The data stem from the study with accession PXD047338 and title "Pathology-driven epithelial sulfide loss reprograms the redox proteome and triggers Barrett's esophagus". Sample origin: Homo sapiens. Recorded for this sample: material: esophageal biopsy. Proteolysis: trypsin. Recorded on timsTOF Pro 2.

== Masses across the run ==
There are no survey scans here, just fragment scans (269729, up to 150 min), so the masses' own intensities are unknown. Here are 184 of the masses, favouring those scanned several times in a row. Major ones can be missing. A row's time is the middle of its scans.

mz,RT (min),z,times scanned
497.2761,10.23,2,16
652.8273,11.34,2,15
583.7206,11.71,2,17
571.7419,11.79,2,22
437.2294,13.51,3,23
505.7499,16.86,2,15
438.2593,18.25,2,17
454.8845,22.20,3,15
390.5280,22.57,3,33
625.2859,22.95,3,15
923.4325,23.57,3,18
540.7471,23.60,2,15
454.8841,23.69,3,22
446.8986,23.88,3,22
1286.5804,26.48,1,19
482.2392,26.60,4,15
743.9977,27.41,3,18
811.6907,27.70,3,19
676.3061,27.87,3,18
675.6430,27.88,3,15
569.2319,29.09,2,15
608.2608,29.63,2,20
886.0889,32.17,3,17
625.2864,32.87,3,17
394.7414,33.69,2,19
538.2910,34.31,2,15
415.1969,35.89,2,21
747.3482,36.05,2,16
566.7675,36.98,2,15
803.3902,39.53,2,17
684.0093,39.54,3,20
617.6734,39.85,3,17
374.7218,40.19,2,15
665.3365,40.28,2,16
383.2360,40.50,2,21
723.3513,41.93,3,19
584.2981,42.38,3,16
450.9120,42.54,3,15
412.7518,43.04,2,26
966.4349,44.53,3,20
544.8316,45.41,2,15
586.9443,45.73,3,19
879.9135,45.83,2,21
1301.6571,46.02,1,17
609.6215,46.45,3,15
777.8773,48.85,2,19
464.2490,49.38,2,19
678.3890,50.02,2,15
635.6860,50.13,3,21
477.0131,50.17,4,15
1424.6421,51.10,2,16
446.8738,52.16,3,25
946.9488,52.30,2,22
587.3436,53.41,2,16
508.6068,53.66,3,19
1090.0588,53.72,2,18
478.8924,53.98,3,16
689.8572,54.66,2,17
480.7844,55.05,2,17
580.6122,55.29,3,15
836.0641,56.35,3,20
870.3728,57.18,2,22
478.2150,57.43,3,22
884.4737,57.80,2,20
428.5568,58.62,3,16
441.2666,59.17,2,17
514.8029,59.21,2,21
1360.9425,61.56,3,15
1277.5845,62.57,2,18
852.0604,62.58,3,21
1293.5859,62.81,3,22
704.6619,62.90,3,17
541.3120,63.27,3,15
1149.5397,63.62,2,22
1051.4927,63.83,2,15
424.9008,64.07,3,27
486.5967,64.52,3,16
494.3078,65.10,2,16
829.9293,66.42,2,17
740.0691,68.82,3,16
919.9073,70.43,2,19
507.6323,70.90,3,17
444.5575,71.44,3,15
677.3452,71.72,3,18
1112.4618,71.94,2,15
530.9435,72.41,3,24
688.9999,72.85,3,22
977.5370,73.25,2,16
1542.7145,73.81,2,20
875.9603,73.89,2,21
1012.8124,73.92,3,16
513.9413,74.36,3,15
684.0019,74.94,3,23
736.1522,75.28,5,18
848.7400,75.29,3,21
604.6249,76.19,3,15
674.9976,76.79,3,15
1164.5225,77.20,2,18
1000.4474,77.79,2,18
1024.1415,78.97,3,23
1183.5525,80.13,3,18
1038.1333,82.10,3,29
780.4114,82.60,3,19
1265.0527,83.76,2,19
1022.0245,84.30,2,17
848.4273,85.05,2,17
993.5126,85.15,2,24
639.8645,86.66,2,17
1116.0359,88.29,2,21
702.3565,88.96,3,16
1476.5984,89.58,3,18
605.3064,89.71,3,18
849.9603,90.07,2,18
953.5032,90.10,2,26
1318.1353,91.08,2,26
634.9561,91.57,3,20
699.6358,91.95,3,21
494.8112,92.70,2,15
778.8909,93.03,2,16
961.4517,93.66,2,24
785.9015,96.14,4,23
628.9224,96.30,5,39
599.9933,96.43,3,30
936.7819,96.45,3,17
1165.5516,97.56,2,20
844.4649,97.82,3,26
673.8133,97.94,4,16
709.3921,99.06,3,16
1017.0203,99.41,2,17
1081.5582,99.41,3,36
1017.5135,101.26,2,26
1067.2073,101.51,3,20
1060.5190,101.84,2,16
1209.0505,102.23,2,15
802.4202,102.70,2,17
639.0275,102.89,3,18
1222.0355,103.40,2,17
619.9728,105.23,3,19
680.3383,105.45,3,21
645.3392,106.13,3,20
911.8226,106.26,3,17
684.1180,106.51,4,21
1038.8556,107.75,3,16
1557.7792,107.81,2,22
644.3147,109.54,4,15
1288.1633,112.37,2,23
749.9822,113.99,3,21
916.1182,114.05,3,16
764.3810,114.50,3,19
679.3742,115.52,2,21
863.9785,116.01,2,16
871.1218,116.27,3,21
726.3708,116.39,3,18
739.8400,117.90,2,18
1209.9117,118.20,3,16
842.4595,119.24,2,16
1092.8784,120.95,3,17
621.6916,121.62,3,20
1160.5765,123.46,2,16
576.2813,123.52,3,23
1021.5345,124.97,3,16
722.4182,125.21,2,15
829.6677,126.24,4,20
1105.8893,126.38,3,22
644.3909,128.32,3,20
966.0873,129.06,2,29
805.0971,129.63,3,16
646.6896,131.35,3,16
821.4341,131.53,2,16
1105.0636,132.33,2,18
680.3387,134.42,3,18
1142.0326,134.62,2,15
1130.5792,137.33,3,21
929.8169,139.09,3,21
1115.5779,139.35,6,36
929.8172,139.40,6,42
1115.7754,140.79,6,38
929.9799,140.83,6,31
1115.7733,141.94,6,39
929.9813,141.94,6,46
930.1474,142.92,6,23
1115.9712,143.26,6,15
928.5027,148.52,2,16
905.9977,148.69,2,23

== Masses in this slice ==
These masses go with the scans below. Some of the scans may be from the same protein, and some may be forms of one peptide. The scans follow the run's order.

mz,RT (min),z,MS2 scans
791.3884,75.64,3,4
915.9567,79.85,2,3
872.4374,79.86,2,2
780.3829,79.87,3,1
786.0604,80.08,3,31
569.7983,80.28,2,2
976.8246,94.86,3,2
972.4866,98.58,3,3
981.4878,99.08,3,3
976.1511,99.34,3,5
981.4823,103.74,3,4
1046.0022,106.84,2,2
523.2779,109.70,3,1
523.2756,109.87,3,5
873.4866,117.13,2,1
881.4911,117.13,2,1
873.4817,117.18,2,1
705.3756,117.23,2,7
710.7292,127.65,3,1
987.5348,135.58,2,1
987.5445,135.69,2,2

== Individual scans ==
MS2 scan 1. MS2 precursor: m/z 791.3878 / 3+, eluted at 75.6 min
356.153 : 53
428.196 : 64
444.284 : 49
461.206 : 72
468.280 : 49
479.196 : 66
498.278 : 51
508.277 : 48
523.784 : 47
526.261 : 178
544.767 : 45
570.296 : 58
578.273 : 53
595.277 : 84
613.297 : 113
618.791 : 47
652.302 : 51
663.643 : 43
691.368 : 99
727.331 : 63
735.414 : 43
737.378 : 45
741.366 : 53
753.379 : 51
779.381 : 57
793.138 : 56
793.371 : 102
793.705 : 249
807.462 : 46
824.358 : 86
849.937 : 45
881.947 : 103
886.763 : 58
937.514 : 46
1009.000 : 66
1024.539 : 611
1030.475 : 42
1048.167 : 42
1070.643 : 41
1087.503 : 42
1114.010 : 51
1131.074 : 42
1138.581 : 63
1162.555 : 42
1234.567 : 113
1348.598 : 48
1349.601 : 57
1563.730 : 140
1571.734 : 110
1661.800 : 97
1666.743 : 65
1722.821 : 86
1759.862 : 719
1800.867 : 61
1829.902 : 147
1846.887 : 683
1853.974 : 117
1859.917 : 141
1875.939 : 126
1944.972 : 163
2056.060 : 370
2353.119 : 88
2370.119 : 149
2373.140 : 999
Call: GGPGSAVSP[+15.9949]YPTFNPSSDVAALHK, 20%; or GGPGSAVSPYP[+15.9949]TFNPSSDVAALHK, 20%
Protein: Annexin A1 (ANXA1, P04083), if the peptide is right
Interpreted peaks (best match): 356.153 [b5] | 526.261 [b7] | 595.277 [b8-H2O] | 613.297 [b8] | 735.414 [y7-H2O] | 1009.000 [y19++] | 1024.539 [y10] | 1087.503 [b12] | 1138.581 [y11] | 1234.567 [b13] | 1348.598 [b14] | 1349.601 [b14 M+1] | 1759.862 [y16] | 1846.887 [y17]

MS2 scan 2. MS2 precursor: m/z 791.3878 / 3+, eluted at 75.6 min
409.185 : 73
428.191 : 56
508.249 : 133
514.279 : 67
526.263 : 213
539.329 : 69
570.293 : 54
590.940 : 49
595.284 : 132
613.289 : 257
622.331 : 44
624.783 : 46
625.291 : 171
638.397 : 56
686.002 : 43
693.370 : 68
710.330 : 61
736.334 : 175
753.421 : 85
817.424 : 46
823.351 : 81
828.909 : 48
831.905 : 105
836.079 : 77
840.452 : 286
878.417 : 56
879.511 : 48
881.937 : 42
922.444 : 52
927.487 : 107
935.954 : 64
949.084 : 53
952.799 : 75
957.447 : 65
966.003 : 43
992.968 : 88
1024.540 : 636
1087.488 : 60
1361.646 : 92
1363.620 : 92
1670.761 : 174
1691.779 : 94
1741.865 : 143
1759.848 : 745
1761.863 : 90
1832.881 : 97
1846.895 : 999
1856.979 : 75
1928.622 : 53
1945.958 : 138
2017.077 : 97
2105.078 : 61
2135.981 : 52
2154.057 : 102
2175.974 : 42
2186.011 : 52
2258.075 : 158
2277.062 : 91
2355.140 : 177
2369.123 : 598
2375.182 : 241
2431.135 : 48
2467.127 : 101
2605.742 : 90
Call: GGPGSAVSPYP[+15.9949]TFNPSSDVAALHK, 65%; or GGPGSAVSP[+15.9949]YPTFNPSSDVAALHK, 5%
Protein: Annexin A1 (ANXA1, P04083), if the peptide is right
Interpreted peaks (best match): 409.185 [b6-H2O] | 508.249 [b7-H2O] | 526.263 [b7] | 539.329 [y5] | 595.284 [b8-H2O] | 613.289 [b8] | 638.397 [y6] | 753.421 [y7] | 831.905 [y15++] | 840.452 [y8] | 927.487 [y9] | 1024.540 [y10] | 1087.488 [b12] | 1741.865 [y16-H2O] | 1759.848 [y16] | 1846.895 [y17] | 1945.958 [y18] | 2258.075 [y22]

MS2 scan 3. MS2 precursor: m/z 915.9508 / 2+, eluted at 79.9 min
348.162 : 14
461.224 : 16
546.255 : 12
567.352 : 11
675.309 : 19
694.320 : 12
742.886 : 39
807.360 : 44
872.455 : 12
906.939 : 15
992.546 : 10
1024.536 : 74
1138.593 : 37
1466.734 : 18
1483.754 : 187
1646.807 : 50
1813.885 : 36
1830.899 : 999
Call: SPYPTFNPSSDVAALHK, 90%
Protein: Annexin A1 (ANXA1, P04083)
Interpreted peaks: 348.162 [b3] | 546.255 [b5] | 675.309 [b6-H2O] | 807.360 [b7] | 872.455 [y16++] | 906.939 [parent-H2O++] | 1024.536 [y10] | 1138.593 [y11] | 1466.734 [y14-NH3] | 1483.754 [y14] | 1646.807 [y15] | 1830.899 [parent]

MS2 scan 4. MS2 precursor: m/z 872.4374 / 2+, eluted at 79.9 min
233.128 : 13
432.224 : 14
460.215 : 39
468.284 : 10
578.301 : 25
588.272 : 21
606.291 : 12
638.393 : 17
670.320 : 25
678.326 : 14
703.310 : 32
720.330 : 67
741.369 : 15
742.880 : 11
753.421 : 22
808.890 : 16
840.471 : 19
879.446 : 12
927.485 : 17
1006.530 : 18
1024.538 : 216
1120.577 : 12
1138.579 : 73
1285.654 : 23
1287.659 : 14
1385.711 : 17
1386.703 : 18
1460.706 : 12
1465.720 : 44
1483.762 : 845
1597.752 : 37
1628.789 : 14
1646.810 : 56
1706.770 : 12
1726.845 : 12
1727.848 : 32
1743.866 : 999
Compared with scan 3, this peptide measures about 87.03 Da lighter. The peaks in common include that scan's y10, y11, y14 and y15. Moved by the same mass: that scan's b7 to 720.330 (b6 here).
Call: PYPTFNPSSDVAALHK, 99%
Protein: Annexin A1 (ANXA1, P04083)
Interpreted peaks: 233.128 [a2] | 460.215 [PTFN internal] | 468.284 [y4] | 588.272 [b5-H2O] | 606.291 [b5] | 638.393 [y6] | 703.310 [b6-NH3] | 720.330 [b6] | 753.421 [y7] | 840.471 [y8] | 927.485 [y9] | 1006.530 [y10-H2O] | 1024.538 [y10] | 1120.577 [y11-H2O] | 1138.579 [y11] | 1285.654 [y12] | 1386.703 [y13] | 1460.706 [b14] | 1465.720 [y14-H2O] | 1483.762 [y14] | 1597.752 [b15] | 1628.789 [y15-H2O] | 1646.810 [y15] | 1743.866 [parent]

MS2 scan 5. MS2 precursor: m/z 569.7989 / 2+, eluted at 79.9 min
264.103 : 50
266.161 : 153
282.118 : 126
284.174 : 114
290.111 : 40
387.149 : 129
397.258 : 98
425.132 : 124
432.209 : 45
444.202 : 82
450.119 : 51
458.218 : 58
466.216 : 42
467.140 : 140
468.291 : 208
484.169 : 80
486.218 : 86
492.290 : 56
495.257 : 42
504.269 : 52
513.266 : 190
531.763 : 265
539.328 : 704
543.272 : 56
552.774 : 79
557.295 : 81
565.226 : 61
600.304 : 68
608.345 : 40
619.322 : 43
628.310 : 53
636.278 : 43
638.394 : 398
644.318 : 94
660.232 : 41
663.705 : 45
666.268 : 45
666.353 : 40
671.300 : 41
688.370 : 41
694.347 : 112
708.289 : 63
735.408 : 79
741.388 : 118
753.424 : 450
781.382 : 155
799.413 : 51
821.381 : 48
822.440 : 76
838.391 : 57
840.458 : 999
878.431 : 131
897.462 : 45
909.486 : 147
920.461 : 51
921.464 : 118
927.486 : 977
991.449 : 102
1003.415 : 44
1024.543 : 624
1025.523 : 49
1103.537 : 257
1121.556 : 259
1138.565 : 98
Against scan 4, the neutral mass is about 605.28 Da lighter. Recurring here: that scan's y4, y6, y7, y8, y9 and y10.
Call: NPSSDVAALHK, 99%
Protein: Annexin A1 (ANXA1, P04083)
Interpreted peaks: 266.161 [y2-H2O] | 284.174 [y2] | 387.149 [PSSD internal] | 397.258 [y3] | 468.291 [y4] | 484.169 [b5-NH3] | 486.218 [PSSDV internal] | 504.269 [y10-NH3++] | 539.328 [y5] | 638.394 [y6] | 671.300 [b7] | 735.408 [y7-H2O] | 753.424 [y7] | 822.440 [y8-H2O] | 838.391 [b9-NH3] | 840.458 [y8] | 909.486 [y9-H2O] | 927.486 [y9] | 1024.543 [y10]

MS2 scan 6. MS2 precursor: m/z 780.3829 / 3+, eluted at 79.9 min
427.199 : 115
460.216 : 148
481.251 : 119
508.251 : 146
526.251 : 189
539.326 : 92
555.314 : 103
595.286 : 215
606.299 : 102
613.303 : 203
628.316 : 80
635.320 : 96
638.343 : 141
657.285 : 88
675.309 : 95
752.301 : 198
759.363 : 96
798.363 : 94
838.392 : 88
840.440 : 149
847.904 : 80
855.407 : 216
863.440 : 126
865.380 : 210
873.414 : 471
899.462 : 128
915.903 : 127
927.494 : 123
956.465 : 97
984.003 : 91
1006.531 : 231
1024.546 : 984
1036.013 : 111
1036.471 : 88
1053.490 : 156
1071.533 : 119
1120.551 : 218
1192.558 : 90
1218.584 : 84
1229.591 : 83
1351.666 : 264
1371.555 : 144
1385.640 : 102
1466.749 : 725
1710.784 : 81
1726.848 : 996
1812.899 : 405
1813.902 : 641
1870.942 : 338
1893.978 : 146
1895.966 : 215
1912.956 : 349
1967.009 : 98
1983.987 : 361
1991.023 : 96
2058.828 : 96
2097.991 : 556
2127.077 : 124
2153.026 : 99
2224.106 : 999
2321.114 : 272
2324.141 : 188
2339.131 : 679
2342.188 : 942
Call: GGPGSAVSPYPTFN[-17.0265]PSSDVAALHK, 40%
Protein: Annexin A1 (ANXA1, P04083), if the peptide is right
Interpreted peaks: 427.199 [b6] | 508.251 [b7-H2O] | 539.326 [y5] | 595.286 [b8-H2O] | 606.299 [PYPTF internal] | 613.303 [b8] | 855.407 [b10-H2O] | 873.414 [b10] | 927.494 [y9] | 1006.531 [y10-H2O] | 1024.546 [y10] | 1036.013 [y20++] | 1218.584 [b13] | 1351.666 [y13-H2O] | 1466.749 [y14] | 1726.848 [y16] | 1813.902 [y17] | 1912.956 [y18] | 1983.987 [y19] | 2339.131 [parent]

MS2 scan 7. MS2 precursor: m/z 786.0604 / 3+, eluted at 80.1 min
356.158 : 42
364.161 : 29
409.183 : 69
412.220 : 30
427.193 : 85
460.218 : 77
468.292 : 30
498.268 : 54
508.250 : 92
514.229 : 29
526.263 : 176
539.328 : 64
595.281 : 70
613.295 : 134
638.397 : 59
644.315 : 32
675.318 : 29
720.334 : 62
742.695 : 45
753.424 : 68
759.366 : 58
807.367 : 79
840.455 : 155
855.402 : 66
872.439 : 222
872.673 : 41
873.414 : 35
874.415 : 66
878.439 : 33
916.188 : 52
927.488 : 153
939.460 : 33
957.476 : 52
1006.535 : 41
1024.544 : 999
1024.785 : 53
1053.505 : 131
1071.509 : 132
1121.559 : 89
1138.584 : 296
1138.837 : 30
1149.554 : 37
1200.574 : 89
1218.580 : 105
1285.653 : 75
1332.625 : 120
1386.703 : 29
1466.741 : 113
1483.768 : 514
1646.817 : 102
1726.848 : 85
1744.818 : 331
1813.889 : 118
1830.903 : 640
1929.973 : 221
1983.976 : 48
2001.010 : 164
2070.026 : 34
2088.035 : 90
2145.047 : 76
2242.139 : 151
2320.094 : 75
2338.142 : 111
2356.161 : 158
Compared with scan 3, the neutral mass is about 525.27 Da heavier. Recurring here: scan 3's y10, y11, y14, y15 and y16++. Shifted by that mass: scan 3's b3 to 873.414 (b10 here), b5 to 1071.509 (b12 here), b7 to 1332.625 (b14 here).
Call: GGPGSAVSPYPTFNPSSDVAALHK, 99%
Protein: Annexin A1 (ANXA1, P04083)
Interpreted peaks: 356.158 [b5] | 409.183 [b6-H2O] | 412.220 [y8-NH3++] | 427.193 [b6] | 460.218 [PTFN internal] | 468.292 [y4] | 498.268 [a7] | 508.250 [b7-H2O] | 526.263 [b7] | 539.328 [y5] | 595.281 [b8-H2O] | 613.295 [b8] | 638.397 [y6] | 720.334 [PYPTFN internal] | 753.424 [y7] | 840.455 [y8] | 855.402 [b10-H2O] | 872.439 [y16++] | 873.414 [b10] | 927.488 [y9] | 1006.535 [y10-H2O] | 1024.544 [y10] | 1053.505 [b12-H2O] | 1071.509 [b12] | 1121.559 [y22++] | 1138.584 [y11] | 1200.574 [b13-H2O] | 1218.580 [b13] | 1285.653 [y12] | 1332.625 [b14] | 1386.703 [y13] | 1466.741 [y14-NH3] | 1483.768 [y14] | 1646.817 [y15] | 1726.848 [y16-NH3] | 1813.889 [y17-NH3] | 1830.903 [y17] | 1929.973 [y18] | 1983.976 [y19-NH3] | 2001.010 [y19] | 2070.026 [y20-H2O] | 2088.035 [y20] | 2145.047 [y21] | 2356.161 [parent]

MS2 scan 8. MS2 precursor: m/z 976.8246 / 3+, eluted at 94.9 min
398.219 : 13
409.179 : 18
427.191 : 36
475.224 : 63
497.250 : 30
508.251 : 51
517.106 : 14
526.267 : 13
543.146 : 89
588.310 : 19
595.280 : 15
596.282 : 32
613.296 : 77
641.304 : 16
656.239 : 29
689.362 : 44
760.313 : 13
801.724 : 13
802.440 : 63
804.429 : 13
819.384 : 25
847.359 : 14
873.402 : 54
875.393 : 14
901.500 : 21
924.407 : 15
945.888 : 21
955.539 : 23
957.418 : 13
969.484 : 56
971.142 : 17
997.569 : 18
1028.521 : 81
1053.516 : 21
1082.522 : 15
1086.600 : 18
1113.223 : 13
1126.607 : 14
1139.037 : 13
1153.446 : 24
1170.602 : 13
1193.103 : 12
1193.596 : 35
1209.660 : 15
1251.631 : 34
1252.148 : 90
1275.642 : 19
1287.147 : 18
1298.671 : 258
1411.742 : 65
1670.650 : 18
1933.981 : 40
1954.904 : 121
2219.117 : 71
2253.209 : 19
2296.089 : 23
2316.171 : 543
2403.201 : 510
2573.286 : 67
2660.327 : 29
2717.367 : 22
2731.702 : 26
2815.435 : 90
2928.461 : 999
Call: unidentified

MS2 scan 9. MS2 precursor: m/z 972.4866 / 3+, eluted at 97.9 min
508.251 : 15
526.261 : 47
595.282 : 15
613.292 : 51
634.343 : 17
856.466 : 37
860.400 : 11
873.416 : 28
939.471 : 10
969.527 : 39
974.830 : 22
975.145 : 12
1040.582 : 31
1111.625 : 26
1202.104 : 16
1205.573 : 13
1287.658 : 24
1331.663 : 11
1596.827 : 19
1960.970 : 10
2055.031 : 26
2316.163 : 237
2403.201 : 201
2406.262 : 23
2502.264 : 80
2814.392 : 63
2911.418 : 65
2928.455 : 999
Call: GGPGSAVSPYPTFN[+0.9840]PSSDVAALHKAIM[+15.9949]VK, 35%; or GGPGSAVSPYPTFNPSSDVAALHKAIM[+15.9949]VK via the M+1 peak, 15%
Protein: Annexin A1 (ANXA1, P04083), if the peptide is right
Interpreted peaks (best match): 508.251 [b7-H2O] | 526.261 [b7] | 595.282 [b8-H2O] | 613.292 [b8] | 873.416 [b10] | 1205.573 [b25++]

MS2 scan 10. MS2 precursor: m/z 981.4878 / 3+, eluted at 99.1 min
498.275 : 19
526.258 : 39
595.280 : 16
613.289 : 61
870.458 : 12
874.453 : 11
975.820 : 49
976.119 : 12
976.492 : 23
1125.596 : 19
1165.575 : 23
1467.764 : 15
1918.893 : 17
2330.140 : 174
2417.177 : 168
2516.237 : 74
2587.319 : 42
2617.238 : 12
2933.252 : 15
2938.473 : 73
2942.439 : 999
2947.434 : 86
Call: GGPGSAVSPYPTFNPSSDVAALHK[+27.9949]AIM[+15.9949]VK, 35%
Protein: Annexin A1 (ANXA1, P04083), if the peptide is right
Interpreted peaks: 526.258 [b7] | 595.280 [b8-H2O] | 613.289 [b8] | 870.458 [y7] | 975.820 [parent-NH3+++] | 1165.575 [y21++] | 2330.140 [y21] | 2417.177 [y22] | 2516.237 [y23] | 2587.319 [y24] | 2942.439 [parent]

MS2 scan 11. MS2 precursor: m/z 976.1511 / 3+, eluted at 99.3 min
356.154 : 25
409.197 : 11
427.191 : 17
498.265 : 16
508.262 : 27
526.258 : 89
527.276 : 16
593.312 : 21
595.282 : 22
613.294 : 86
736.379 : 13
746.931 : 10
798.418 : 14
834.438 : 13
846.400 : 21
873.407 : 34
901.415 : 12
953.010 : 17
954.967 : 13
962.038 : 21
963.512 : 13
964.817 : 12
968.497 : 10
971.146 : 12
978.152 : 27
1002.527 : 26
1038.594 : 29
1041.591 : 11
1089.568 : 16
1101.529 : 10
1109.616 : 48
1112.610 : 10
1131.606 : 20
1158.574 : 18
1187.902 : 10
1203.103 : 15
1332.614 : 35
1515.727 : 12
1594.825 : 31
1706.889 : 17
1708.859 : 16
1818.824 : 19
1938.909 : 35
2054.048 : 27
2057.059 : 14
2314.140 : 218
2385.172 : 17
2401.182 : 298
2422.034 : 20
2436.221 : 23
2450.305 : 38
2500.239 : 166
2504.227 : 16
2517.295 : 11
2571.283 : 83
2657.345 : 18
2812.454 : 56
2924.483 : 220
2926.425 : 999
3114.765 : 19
Call: GGPGSAVSPYPTFNPSSDVAALHK[+27.9949]AIMVK, 35%
Protein: Annexin A1 (ANXA1, P04083), if the peptide is right
Interpreted peaks: 356.154 [b5] | 427.191 [b6] | 498.265 [a7] | 526.258 [b7] | 595.282 [b8-H2O] | 613.294 [b8] | 873.407 [b10] | 1038.594 [y9] | 1332.614 [b14] | 1594.825 [y15] | 2054.048 [y19] | 2314.140 [y21] | 2401.182 [y22] | 2500.239 [y23] | 2571.283 [y24] | 2812.454 [y27]

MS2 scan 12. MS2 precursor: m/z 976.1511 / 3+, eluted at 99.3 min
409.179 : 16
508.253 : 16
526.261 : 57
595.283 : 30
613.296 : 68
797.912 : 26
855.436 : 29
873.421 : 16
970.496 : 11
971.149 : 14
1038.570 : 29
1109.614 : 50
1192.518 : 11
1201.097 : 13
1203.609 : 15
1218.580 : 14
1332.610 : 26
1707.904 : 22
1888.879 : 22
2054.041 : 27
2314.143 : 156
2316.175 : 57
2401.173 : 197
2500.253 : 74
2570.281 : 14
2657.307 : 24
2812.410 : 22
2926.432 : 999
Call: GGPGSAVSPYPTFNPSSDVAALHK[+27.9949]AIMVK, 20%; or GGPGSAVSPYPTFNPS[+27.9949]SDVAALHKAIMVK, 5%; or GGPGSAVSPYPTFNPSS[+27.9949]DVAALHKAIMVK, 5%
Protein: Annexin A1 (ANXA1, P04083), if the peptide is right
Interpreted peaks (best match): 409.179 [b6-H2O] | 508.253 [b7-H2O] | 526.261 [b7] | 595.283 [b8-H2O] | 613.296 [b8] | 873.421 [b10] | 970.496 [parent-NH3+++] | 1201.097 [y22++] | 1218.580 [b13] | 1332.610 [b14] | 1888.879 [b20] | 2054.041 [y19] | 2314.143 [y21] | 2401.173 [y22] | 2500.253 [y23] | 2812.410 [y27]

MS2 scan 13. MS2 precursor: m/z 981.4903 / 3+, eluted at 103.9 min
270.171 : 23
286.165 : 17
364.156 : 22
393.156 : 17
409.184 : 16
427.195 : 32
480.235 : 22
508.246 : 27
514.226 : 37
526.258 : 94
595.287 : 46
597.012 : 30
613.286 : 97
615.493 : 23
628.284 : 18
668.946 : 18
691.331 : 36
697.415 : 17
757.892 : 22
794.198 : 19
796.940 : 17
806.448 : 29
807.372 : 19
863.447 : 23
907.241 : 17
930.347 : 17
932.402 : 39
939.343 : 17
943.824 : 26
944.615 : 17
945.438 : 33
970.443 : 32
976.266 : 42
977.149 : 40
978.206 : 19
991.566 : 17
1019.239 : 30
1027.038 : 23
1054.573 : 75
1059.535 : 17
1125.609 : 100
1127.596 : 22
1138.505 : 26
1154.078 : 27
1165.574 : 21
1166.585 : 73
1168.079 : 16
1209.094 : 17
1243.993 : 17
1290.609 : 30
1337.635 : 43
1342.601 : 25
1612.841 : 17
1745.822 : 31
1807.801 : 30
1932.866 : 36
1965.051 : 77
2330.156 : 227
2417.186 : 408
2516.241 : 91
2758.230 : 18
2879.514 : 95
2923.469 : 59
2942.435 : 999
Call: none found

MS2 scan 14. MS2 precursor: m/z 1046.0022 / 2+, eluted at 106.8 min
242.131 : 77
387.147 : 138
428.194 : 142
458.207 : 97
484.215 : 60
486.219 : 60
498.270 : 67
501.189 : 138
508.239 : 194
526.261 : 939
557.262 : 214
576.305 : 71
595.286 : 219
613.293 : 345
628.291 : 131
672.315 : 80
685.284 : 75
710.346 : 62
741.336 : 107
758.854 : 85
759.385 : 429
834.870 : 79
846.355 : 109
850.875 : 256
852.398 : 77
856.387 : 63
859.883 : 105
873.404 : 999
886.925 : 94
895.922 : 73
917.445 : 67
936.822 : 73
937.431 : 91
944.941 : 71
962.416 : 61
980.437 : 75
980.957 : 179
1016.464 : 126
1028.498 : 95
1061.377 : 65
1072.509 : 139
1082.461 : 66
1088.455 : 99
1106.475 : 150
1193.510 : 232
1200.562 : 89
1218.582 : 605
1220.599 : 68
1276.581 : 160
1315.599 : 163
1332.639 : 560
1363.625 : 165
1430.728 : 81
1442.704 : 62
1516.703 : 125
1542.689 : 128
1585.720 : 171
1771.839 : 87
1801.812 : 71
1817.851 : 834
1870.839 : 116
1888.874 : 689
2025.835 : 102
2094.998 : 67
Relative to scan 7, the neutral mass is about 265.17 Da lighter. The peaks in common include that scan's b7, b8, b10, b13 and b14. Shifted by that mass: scan 7's y10 to 759.385 (y8 here).
Call: GGPGSAVSPYPTFNPSSDVAAL, 90%
Protein: Annexin A1 (ANXA1, P04083)
Interpreted peaks: 486.219 [PSSDV internal] | 498.270 [a7] | 526.261 [b7] | 595.286 [b8-H2O] | 613.293 [b8] | 710.346 [b9] | 759.385 [y8] | 873.404 [b10] | 1200.562 [b13-H2O] | 1218.582 [b13] | 1315.599 [b14-NH3] | 1332.639 [b14] | 1516.703 [b16] | 1585.720 [b17-H2O] | 1817.851 [b19] | 1870.839 [b20-H2O] | 1888.874 [b20]

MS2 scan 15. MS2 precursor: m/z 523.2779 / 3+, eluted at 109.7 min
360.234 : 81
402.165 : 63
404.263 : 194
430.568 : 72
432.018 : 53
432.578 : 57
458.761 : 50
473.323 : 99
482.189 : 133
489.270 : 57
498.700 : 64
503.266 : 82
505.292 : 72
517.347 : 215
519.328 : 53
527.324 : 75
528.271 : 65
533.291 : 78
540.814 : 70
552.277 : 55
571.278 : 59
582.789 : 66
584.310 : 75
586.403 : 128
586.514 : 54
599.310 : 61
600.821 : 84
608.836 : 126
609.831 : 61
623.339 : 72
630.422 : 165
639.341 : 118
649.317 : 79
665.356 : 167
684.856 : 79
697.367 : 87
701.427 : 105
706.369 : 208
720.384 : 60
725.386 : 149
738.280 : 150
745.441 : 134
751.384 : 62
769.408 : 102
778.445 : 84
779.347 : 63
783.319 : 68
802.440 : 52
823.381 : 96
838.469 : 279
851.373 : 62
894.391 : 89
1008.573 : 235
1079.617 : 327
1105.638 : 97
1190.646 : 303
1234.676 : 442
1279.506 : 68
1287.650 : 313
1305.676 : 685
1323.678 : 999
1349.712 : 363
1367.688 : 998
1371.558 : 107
Call: GVDEATIIDILTKR, carrying an aluminium ion in place of three protons (+23.958 Da) at an undetermined site, 40%
Protein: Annexin A1 (ANXA1, P04083), if the peptide is right
Interpreted peaks: 404.263 [y3] | 517.347 [y4] | 630.422 [y5] | 697.367 [b13++] | 706.369 [y12++] | 769.408 [y6] | 1079.617 [y9-NH3]

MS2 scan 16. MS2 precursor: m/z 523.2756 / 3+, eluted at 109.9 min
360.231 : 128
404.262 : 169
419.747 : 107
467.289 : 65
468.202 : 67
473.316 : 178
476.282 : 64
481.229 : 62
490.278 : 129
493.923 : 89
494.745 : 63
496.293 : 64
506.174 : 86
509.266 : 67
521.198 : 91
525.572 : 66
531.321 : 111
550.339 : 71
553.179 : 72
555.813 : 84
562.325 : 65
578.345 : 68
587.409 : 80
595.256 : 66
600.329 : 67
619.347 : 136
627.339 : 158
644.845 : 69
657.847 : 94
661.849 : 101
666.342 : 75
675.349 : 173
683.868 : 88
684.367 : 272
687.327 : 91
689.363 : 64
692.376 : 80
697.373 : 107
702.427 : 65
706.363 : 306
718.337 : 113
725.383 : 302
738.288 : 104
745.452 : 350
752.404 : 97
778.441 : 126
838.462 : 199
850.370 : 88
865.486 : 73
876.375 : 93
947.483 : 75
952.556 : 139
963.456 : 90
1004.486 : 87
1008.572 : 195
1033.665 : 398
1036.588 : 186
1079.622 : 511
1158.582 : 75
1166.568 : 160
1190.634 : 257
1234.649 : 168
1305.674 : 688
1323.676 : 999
Call: not identified

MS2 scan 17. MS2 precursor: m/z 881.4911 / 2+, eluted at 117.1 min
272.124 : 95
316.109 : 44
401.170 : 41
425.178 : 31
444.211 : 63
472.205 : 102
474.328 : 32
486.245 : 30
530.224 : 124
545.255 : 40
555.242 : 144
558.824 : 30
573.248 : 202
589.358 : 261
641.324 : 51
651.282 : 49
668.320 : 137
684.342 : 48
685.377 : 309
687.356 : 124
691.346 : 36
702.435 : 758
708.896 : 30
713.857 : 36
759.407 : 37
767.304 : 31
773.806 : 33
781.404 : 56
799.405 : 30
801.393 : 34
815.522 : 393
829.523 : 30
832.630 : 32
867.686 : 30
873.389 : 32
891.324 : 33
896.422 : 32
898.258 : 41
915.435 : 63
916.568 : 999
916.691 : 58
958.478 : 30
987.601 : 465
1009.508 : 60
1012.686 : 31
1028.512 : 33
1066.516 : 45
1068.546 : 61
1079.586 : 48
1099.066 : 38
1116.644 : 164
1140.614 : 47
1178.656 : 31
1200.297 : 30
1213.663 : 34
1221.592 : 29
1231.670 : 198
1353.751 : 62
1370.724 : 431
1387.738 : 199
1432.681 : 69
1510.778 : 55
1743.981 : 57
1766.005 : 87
Call: M[+15.9949]VKGVDEATIIDILTK, 99%
Protein: Annexin A1 (ANXA1, P04083)
Interpreted peaks: 272.124 [GVD internal] | 474.328 [y4] | 558.824 [y10++] | 589.358 [y5] | 685.377 [y13-H2O++] | 702.435 [y6] | 815.522 [y7] | 916.568 [y8] | 987.601 [y9] | 1116.644 [y10] | 1213.663 [y11-H2O] | 1231.670 [y11] | 1370.724 [y13-NH3] | 1387.738 [y13]

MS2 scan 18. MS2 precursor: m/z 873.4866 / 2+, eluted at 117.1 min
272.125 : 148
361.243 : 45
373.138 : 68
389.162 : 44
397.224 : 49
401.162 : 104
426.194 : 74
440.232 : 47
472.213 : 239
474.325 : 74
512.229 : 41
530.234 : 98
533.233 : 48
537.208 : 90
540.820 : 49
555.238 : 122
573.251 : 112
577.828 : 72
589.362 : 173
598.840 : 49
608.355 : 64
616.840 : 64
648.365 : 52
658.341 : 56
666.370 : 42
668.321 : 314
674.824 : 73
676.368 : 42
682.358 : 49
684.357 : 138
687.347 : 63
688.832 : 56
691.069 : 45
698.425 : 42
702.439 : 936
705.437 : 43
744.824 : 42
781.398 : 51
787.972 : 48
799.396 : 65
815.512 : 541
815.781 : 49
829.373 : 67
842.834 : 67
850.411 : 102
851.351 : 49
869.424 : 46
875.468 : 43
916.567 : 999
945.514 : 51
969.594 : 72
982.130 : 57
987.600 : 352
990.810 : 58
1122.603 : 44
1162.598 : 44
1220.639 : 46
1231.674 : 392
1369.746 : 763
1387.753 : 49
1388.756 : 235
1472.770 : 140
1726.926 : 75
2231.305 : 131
Relative to scan 17, this peptide measures about 16.01 Da lighter. Recurring here: scan 17's y4, y5, y6, y7, y8, y9, y11 and y13.
Call: MVKGVDEATIIDILTK, 99%
Protein: Annexin A1 (ANXA1, P04083)
Interpreted peaks: 272.125 [GVD internal] | 361.243 [y3] | 401.162 [GVDE internal] | 474.325 [y4] | 589.362 [y5] | 684.357 [b13-H2O++] | 702.439 [y6] | 815.512 [y7] | 916.567 [y8] | 969.594 [y9-H2O] | 987.600 [y9] | 1231.674 [y11] | 1369.746 [y13-H2O] | 1387.753 [y13]

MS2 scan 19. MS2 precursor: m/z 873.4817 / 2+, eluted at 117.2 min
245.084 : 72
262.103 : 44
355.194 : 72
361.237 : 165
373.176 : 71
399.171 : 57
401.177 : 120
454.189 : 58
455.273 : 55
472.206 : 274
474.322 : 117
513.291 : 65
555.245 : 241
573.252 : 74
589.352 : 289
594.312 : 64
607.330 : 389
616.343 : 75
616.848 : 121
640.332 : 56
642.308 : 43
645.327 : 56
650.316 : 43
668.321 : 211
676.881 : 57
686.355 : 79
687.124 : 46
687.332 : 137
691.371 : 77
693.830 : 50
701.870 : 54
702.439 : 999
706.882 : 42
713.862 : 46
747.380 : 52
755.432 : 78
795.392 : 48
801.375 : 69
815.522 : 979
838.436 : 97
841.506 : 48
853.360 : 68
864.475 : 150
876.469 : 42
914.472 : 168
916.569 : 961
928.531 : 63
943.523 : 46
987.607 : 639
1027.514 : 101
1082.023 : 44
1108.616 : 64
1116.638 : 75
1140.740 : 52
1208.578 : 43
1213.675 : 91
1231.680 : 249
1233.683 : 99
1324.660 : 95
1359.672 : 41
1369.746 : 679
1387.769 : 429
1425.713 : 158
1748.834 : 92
Same precursor as scan 18 and at about the same time. Recurring here: scan 18's y4, y5, y6, y7, y8, y9, y11 and y13.
Call: MVKGVDEATIIDILTK, 99%
Protein: Annexin A1 (ANXA1, P04083)
Interpreted peaks: 474.322 [y4] | 589.352 [y5] | 607.330 [y11-H2O++] | 616.343 [y11++] | 702.439 [y6] | 815.522 [y7] | 864.475 [parent-H2O++] | 916.569 [y8] | 987.607 [y9] | 1027.514 [b10-NH3] | 1116.638 [y10] | 1213.675 [y11-H2O] | 1231.680 [y11] | 1369.746 [y13-H2O] | 1387.769 [y13]

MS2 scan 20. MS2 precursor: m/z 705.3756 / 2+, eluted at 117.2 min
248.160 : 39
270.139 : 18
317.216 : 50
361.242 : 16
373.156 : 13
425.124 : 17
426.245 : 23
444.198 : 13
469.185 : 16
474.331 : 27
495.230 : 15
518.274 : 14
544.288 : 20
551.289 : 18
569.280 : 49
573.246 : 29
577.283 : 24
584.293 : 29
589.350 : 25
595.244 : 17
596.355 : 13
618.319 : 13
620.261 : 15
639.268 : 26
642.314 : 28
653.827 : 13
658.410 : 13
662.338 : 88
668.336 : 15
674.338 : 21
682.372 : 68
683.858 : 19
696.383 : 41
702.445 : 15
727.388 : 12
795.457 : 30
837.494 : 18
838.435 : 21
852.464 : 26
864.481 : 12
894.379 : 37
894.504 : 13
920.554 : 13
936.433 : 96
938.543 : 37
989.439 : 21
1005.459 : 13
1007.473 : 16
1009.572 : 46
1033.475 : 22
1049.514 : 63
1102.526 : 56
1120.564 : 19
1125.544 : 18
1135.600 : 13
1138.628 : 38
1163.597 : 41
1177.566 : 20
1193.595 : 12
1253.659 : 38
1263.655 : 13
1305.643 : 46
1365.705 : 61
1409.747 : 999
Call: no reliable match

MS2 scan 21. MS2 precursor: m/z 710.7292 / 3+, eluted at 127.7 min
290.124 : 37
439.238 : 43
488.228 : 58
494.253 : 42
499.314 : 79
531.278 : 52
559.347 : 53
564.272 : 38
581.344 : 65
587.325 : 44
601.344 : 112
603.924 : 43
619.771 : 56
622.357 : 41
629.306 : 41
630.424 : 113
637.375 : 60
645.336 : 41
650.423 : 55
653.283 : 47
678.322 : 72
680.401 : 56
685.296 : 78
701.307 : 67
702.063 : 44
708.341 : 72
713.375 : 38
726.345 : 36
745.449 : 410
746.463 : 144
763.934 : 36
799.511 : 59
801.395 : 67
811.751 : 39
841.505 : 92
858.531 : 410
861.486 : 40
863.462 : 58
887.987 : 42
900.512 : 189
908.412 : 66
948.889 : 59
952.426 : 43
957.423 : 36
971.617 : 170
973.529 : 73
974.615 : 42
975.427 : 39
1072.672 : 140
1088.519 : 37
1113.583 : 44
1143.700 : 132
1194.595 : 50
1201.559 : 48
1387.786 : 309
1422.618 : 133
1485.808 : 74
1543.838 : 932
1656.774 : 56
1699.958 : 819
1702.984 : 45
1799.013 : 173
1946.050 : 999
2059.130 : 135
Call: AIM[+15.9949]VK[+27.9949]GVDEATIIDILTKR, 90%
Protein: Annexin A1 (ANXA1, P04083)
Interpreted peaks: 587.325 [b5] | 630.424 [y5] | 745.449 [y6] | 841.505 [y7-NH3] | 858.531 [y7] | 971.617 [y8] | 973.529 [y17++] | 1072.672 [y9] | 1143.700 [y10] | 1387.786 [y12] | 1543.838 [y14] | 1699.958 [y15] | 1799.013 [y16] | 1946.050 [y17] | 2059.130 [y18]

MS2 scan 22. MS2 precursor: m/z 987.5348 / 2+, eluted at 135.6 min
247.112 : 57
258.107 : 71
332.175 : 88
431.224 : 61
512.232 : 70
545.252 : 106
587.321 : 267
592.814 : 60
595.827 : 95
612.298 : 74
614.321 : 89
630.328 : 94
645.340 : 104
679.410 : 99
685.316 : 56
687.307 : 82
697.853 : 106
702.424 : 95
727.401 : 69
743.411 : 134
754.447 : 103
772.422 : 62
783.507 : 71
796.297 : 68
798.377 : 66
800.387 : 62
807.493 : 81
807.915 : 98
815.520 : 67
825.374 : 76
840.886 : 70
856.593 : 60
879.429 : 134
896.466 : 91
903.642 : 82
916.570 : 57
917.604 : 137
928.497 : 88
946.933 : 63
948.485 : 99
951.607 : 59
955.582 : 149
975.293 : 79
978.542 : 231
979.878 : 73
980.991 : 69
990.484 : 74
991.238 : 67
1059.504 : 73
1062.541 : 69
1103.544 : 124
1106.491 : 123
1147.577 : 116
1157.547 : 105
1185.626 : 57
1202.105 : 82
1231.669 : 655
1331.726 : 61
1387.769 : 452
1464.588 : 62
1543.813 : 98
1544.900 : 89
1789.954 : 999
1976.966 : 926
Call: AIM[+15.9949]VK[+27.9949]GVDEATIIDILTK, 40%
Protein: Annexin A1 (ANXA1, P04083), if the peptide is right
Interpreted peaks: 431.224 [b4] | 587.321 [b5] | 679.410 [b7-CH4SO] | 743.411 [b7] | 772.422 [y14++] | 815.520 [y7] | 916.570 [y8] | 978.542 [parent-H2O++] | 1231.669 [y11] | 1387.769 [y13] | 1789.954 [y16]

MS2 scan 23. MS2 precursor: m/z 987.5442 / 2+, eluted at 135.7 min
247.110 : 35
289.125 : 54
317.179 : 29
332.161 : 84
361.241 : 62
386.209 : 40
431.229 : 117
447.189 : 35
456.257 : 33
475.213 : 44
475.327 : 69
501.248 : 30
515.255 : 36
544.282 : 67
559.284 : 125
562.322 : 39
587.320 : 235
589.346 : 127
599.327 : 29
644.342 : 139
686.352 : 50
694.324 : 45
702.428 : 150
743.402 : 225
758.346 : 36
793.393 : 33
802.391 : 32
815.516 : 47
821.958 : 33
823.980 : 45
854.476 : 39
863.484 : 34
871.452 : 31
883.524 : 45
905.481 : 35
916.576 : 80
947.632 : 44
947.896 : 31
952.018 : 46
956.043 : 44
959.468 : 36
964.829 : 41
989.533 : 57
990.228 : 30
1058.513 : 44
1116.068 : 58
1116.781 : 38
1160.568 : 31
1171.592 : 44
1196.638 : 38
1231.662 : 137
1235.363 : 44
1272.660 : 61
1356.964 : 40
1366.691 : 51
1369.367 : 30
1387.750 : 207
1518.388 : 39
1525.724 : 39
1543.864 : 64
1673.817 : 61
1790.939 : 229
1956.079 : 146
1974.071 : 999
Compared with scan 21, the neutral mass is about 156.09 Da lighter. Shared peaks include scan 21's b5. Shifted by that mass: that scan's y6 to 589.346 (y5 here), y7 to 702.428 (y6 here), y8 to 815.516 (y7 here), y9 to 916.576 (y8 here), y14 to 1387.750 (y13 here).
Call: AIM[+15.9949]VK[+27.9949]GVDEATIIDILTK, 90%
Protein: Annexin A1 (ANXA1, P04083)
Interpreted peaks: 332.161 [b3] | 361.241 [y3] | 431.229 [b4] | 587.320 [b5] | 589.346 [y5] | 644.342 [b6] | 702.428 [y6] | 743.402 [b7] | 815.516 [y7] | 821.958 [y15++] | 905.481 [b17-H2O++] | 916.576 [y8] | 952.018 [y17++] | 1058.513 [b10] | 1231.662 [y11] | 1272.660 [b12] | 1387.750 [y13] | 1543.864 [y14] | 1974.071 [parent]

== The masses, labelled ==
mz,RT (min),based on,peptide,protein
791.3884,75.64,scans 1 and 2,GGPGSAVSPYP[+15.9949]TFNPSSDVAALHK (uncertain),"ANXA1, if the peptide is right"
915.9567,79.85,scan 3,SPYPTFNPSSDVAALHK,ANXA1
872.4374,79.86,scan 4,PYPTFNPSSDVAALHK,ANXA1
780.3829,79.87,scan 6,GGPGSAVSPYPTFN[-17.0265]PSSDVAALHK (only a guess),"ANXA1, if the peptide is right"
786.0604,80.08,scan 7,GGPGSAVSPYPTFNPSSDVAALHK,ANXA1
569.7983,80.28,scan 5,NPSSDVAALHK,ANXA1
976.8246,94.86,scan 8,unassigned,-
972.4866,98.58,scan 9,GGPGSAVSPYPTFN[+0.9840]PSSDVAALHKAIM[+15.9949]VK (only a guess),"ANXA1, if the peptide is right"
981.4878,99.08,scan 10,GGPGSAVSPYPTFNPSSDVAALHK[+27.9949]AIM[+15.9949]VK (only a guess),"ANXA1, if the peptide is right"
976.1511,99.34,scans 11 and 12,GGPGSAVSPYPTFNPSSDVAALHK[+27.9949]AIMVK (only a guess),"ANXA1, if the peptide is right"
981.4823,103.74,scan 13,unassigned,-
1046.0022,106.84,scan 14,GGPGSAVSPYPTFNPSSDVAAL,ANXA1
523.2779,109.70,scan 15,"GVDEATIIDILTKR and an aluminium ion in place of three protons (+23.958 Da), position not fixed by the fragments (only a guess)","ANXA1, if the peptide is right"
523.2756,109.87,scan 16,unassigned,-
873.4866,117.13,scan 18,MVKGVDEATIIDILTK,ANXA1
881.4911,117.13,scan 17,M[+15.9949]VKGVDEATIIDILTK,ANXA1
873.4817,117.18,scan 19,MVKGVDEATIIDILTK,ANXA1
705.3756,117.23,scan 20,unassigned,-
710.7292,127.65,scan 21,AIM[+15.9949]VK[+27.9949]GVDEATIIDILTKR,ANXA1
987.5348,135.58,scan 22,AIM[+15.9949]VK[+27.9949]GVDEATIIDILTK (only a guess),"ANXA1, if the peptide is right"
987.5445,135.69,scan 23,AIM[+15.9949]VK[+27.9949]GVDEATIIDILTK,ANXA1

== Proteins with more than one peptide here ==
- Scans 3, 4, 5, 7, 14, 17, 18, 19, 21 and 23: 8 peptides of Annexin A1 (ANXA1, P04083). These scans cover residues 30-72 of its 346 residues. Scans 1, 2, 6, 9, 10, 11, 12, 15 and 22 may belong here too.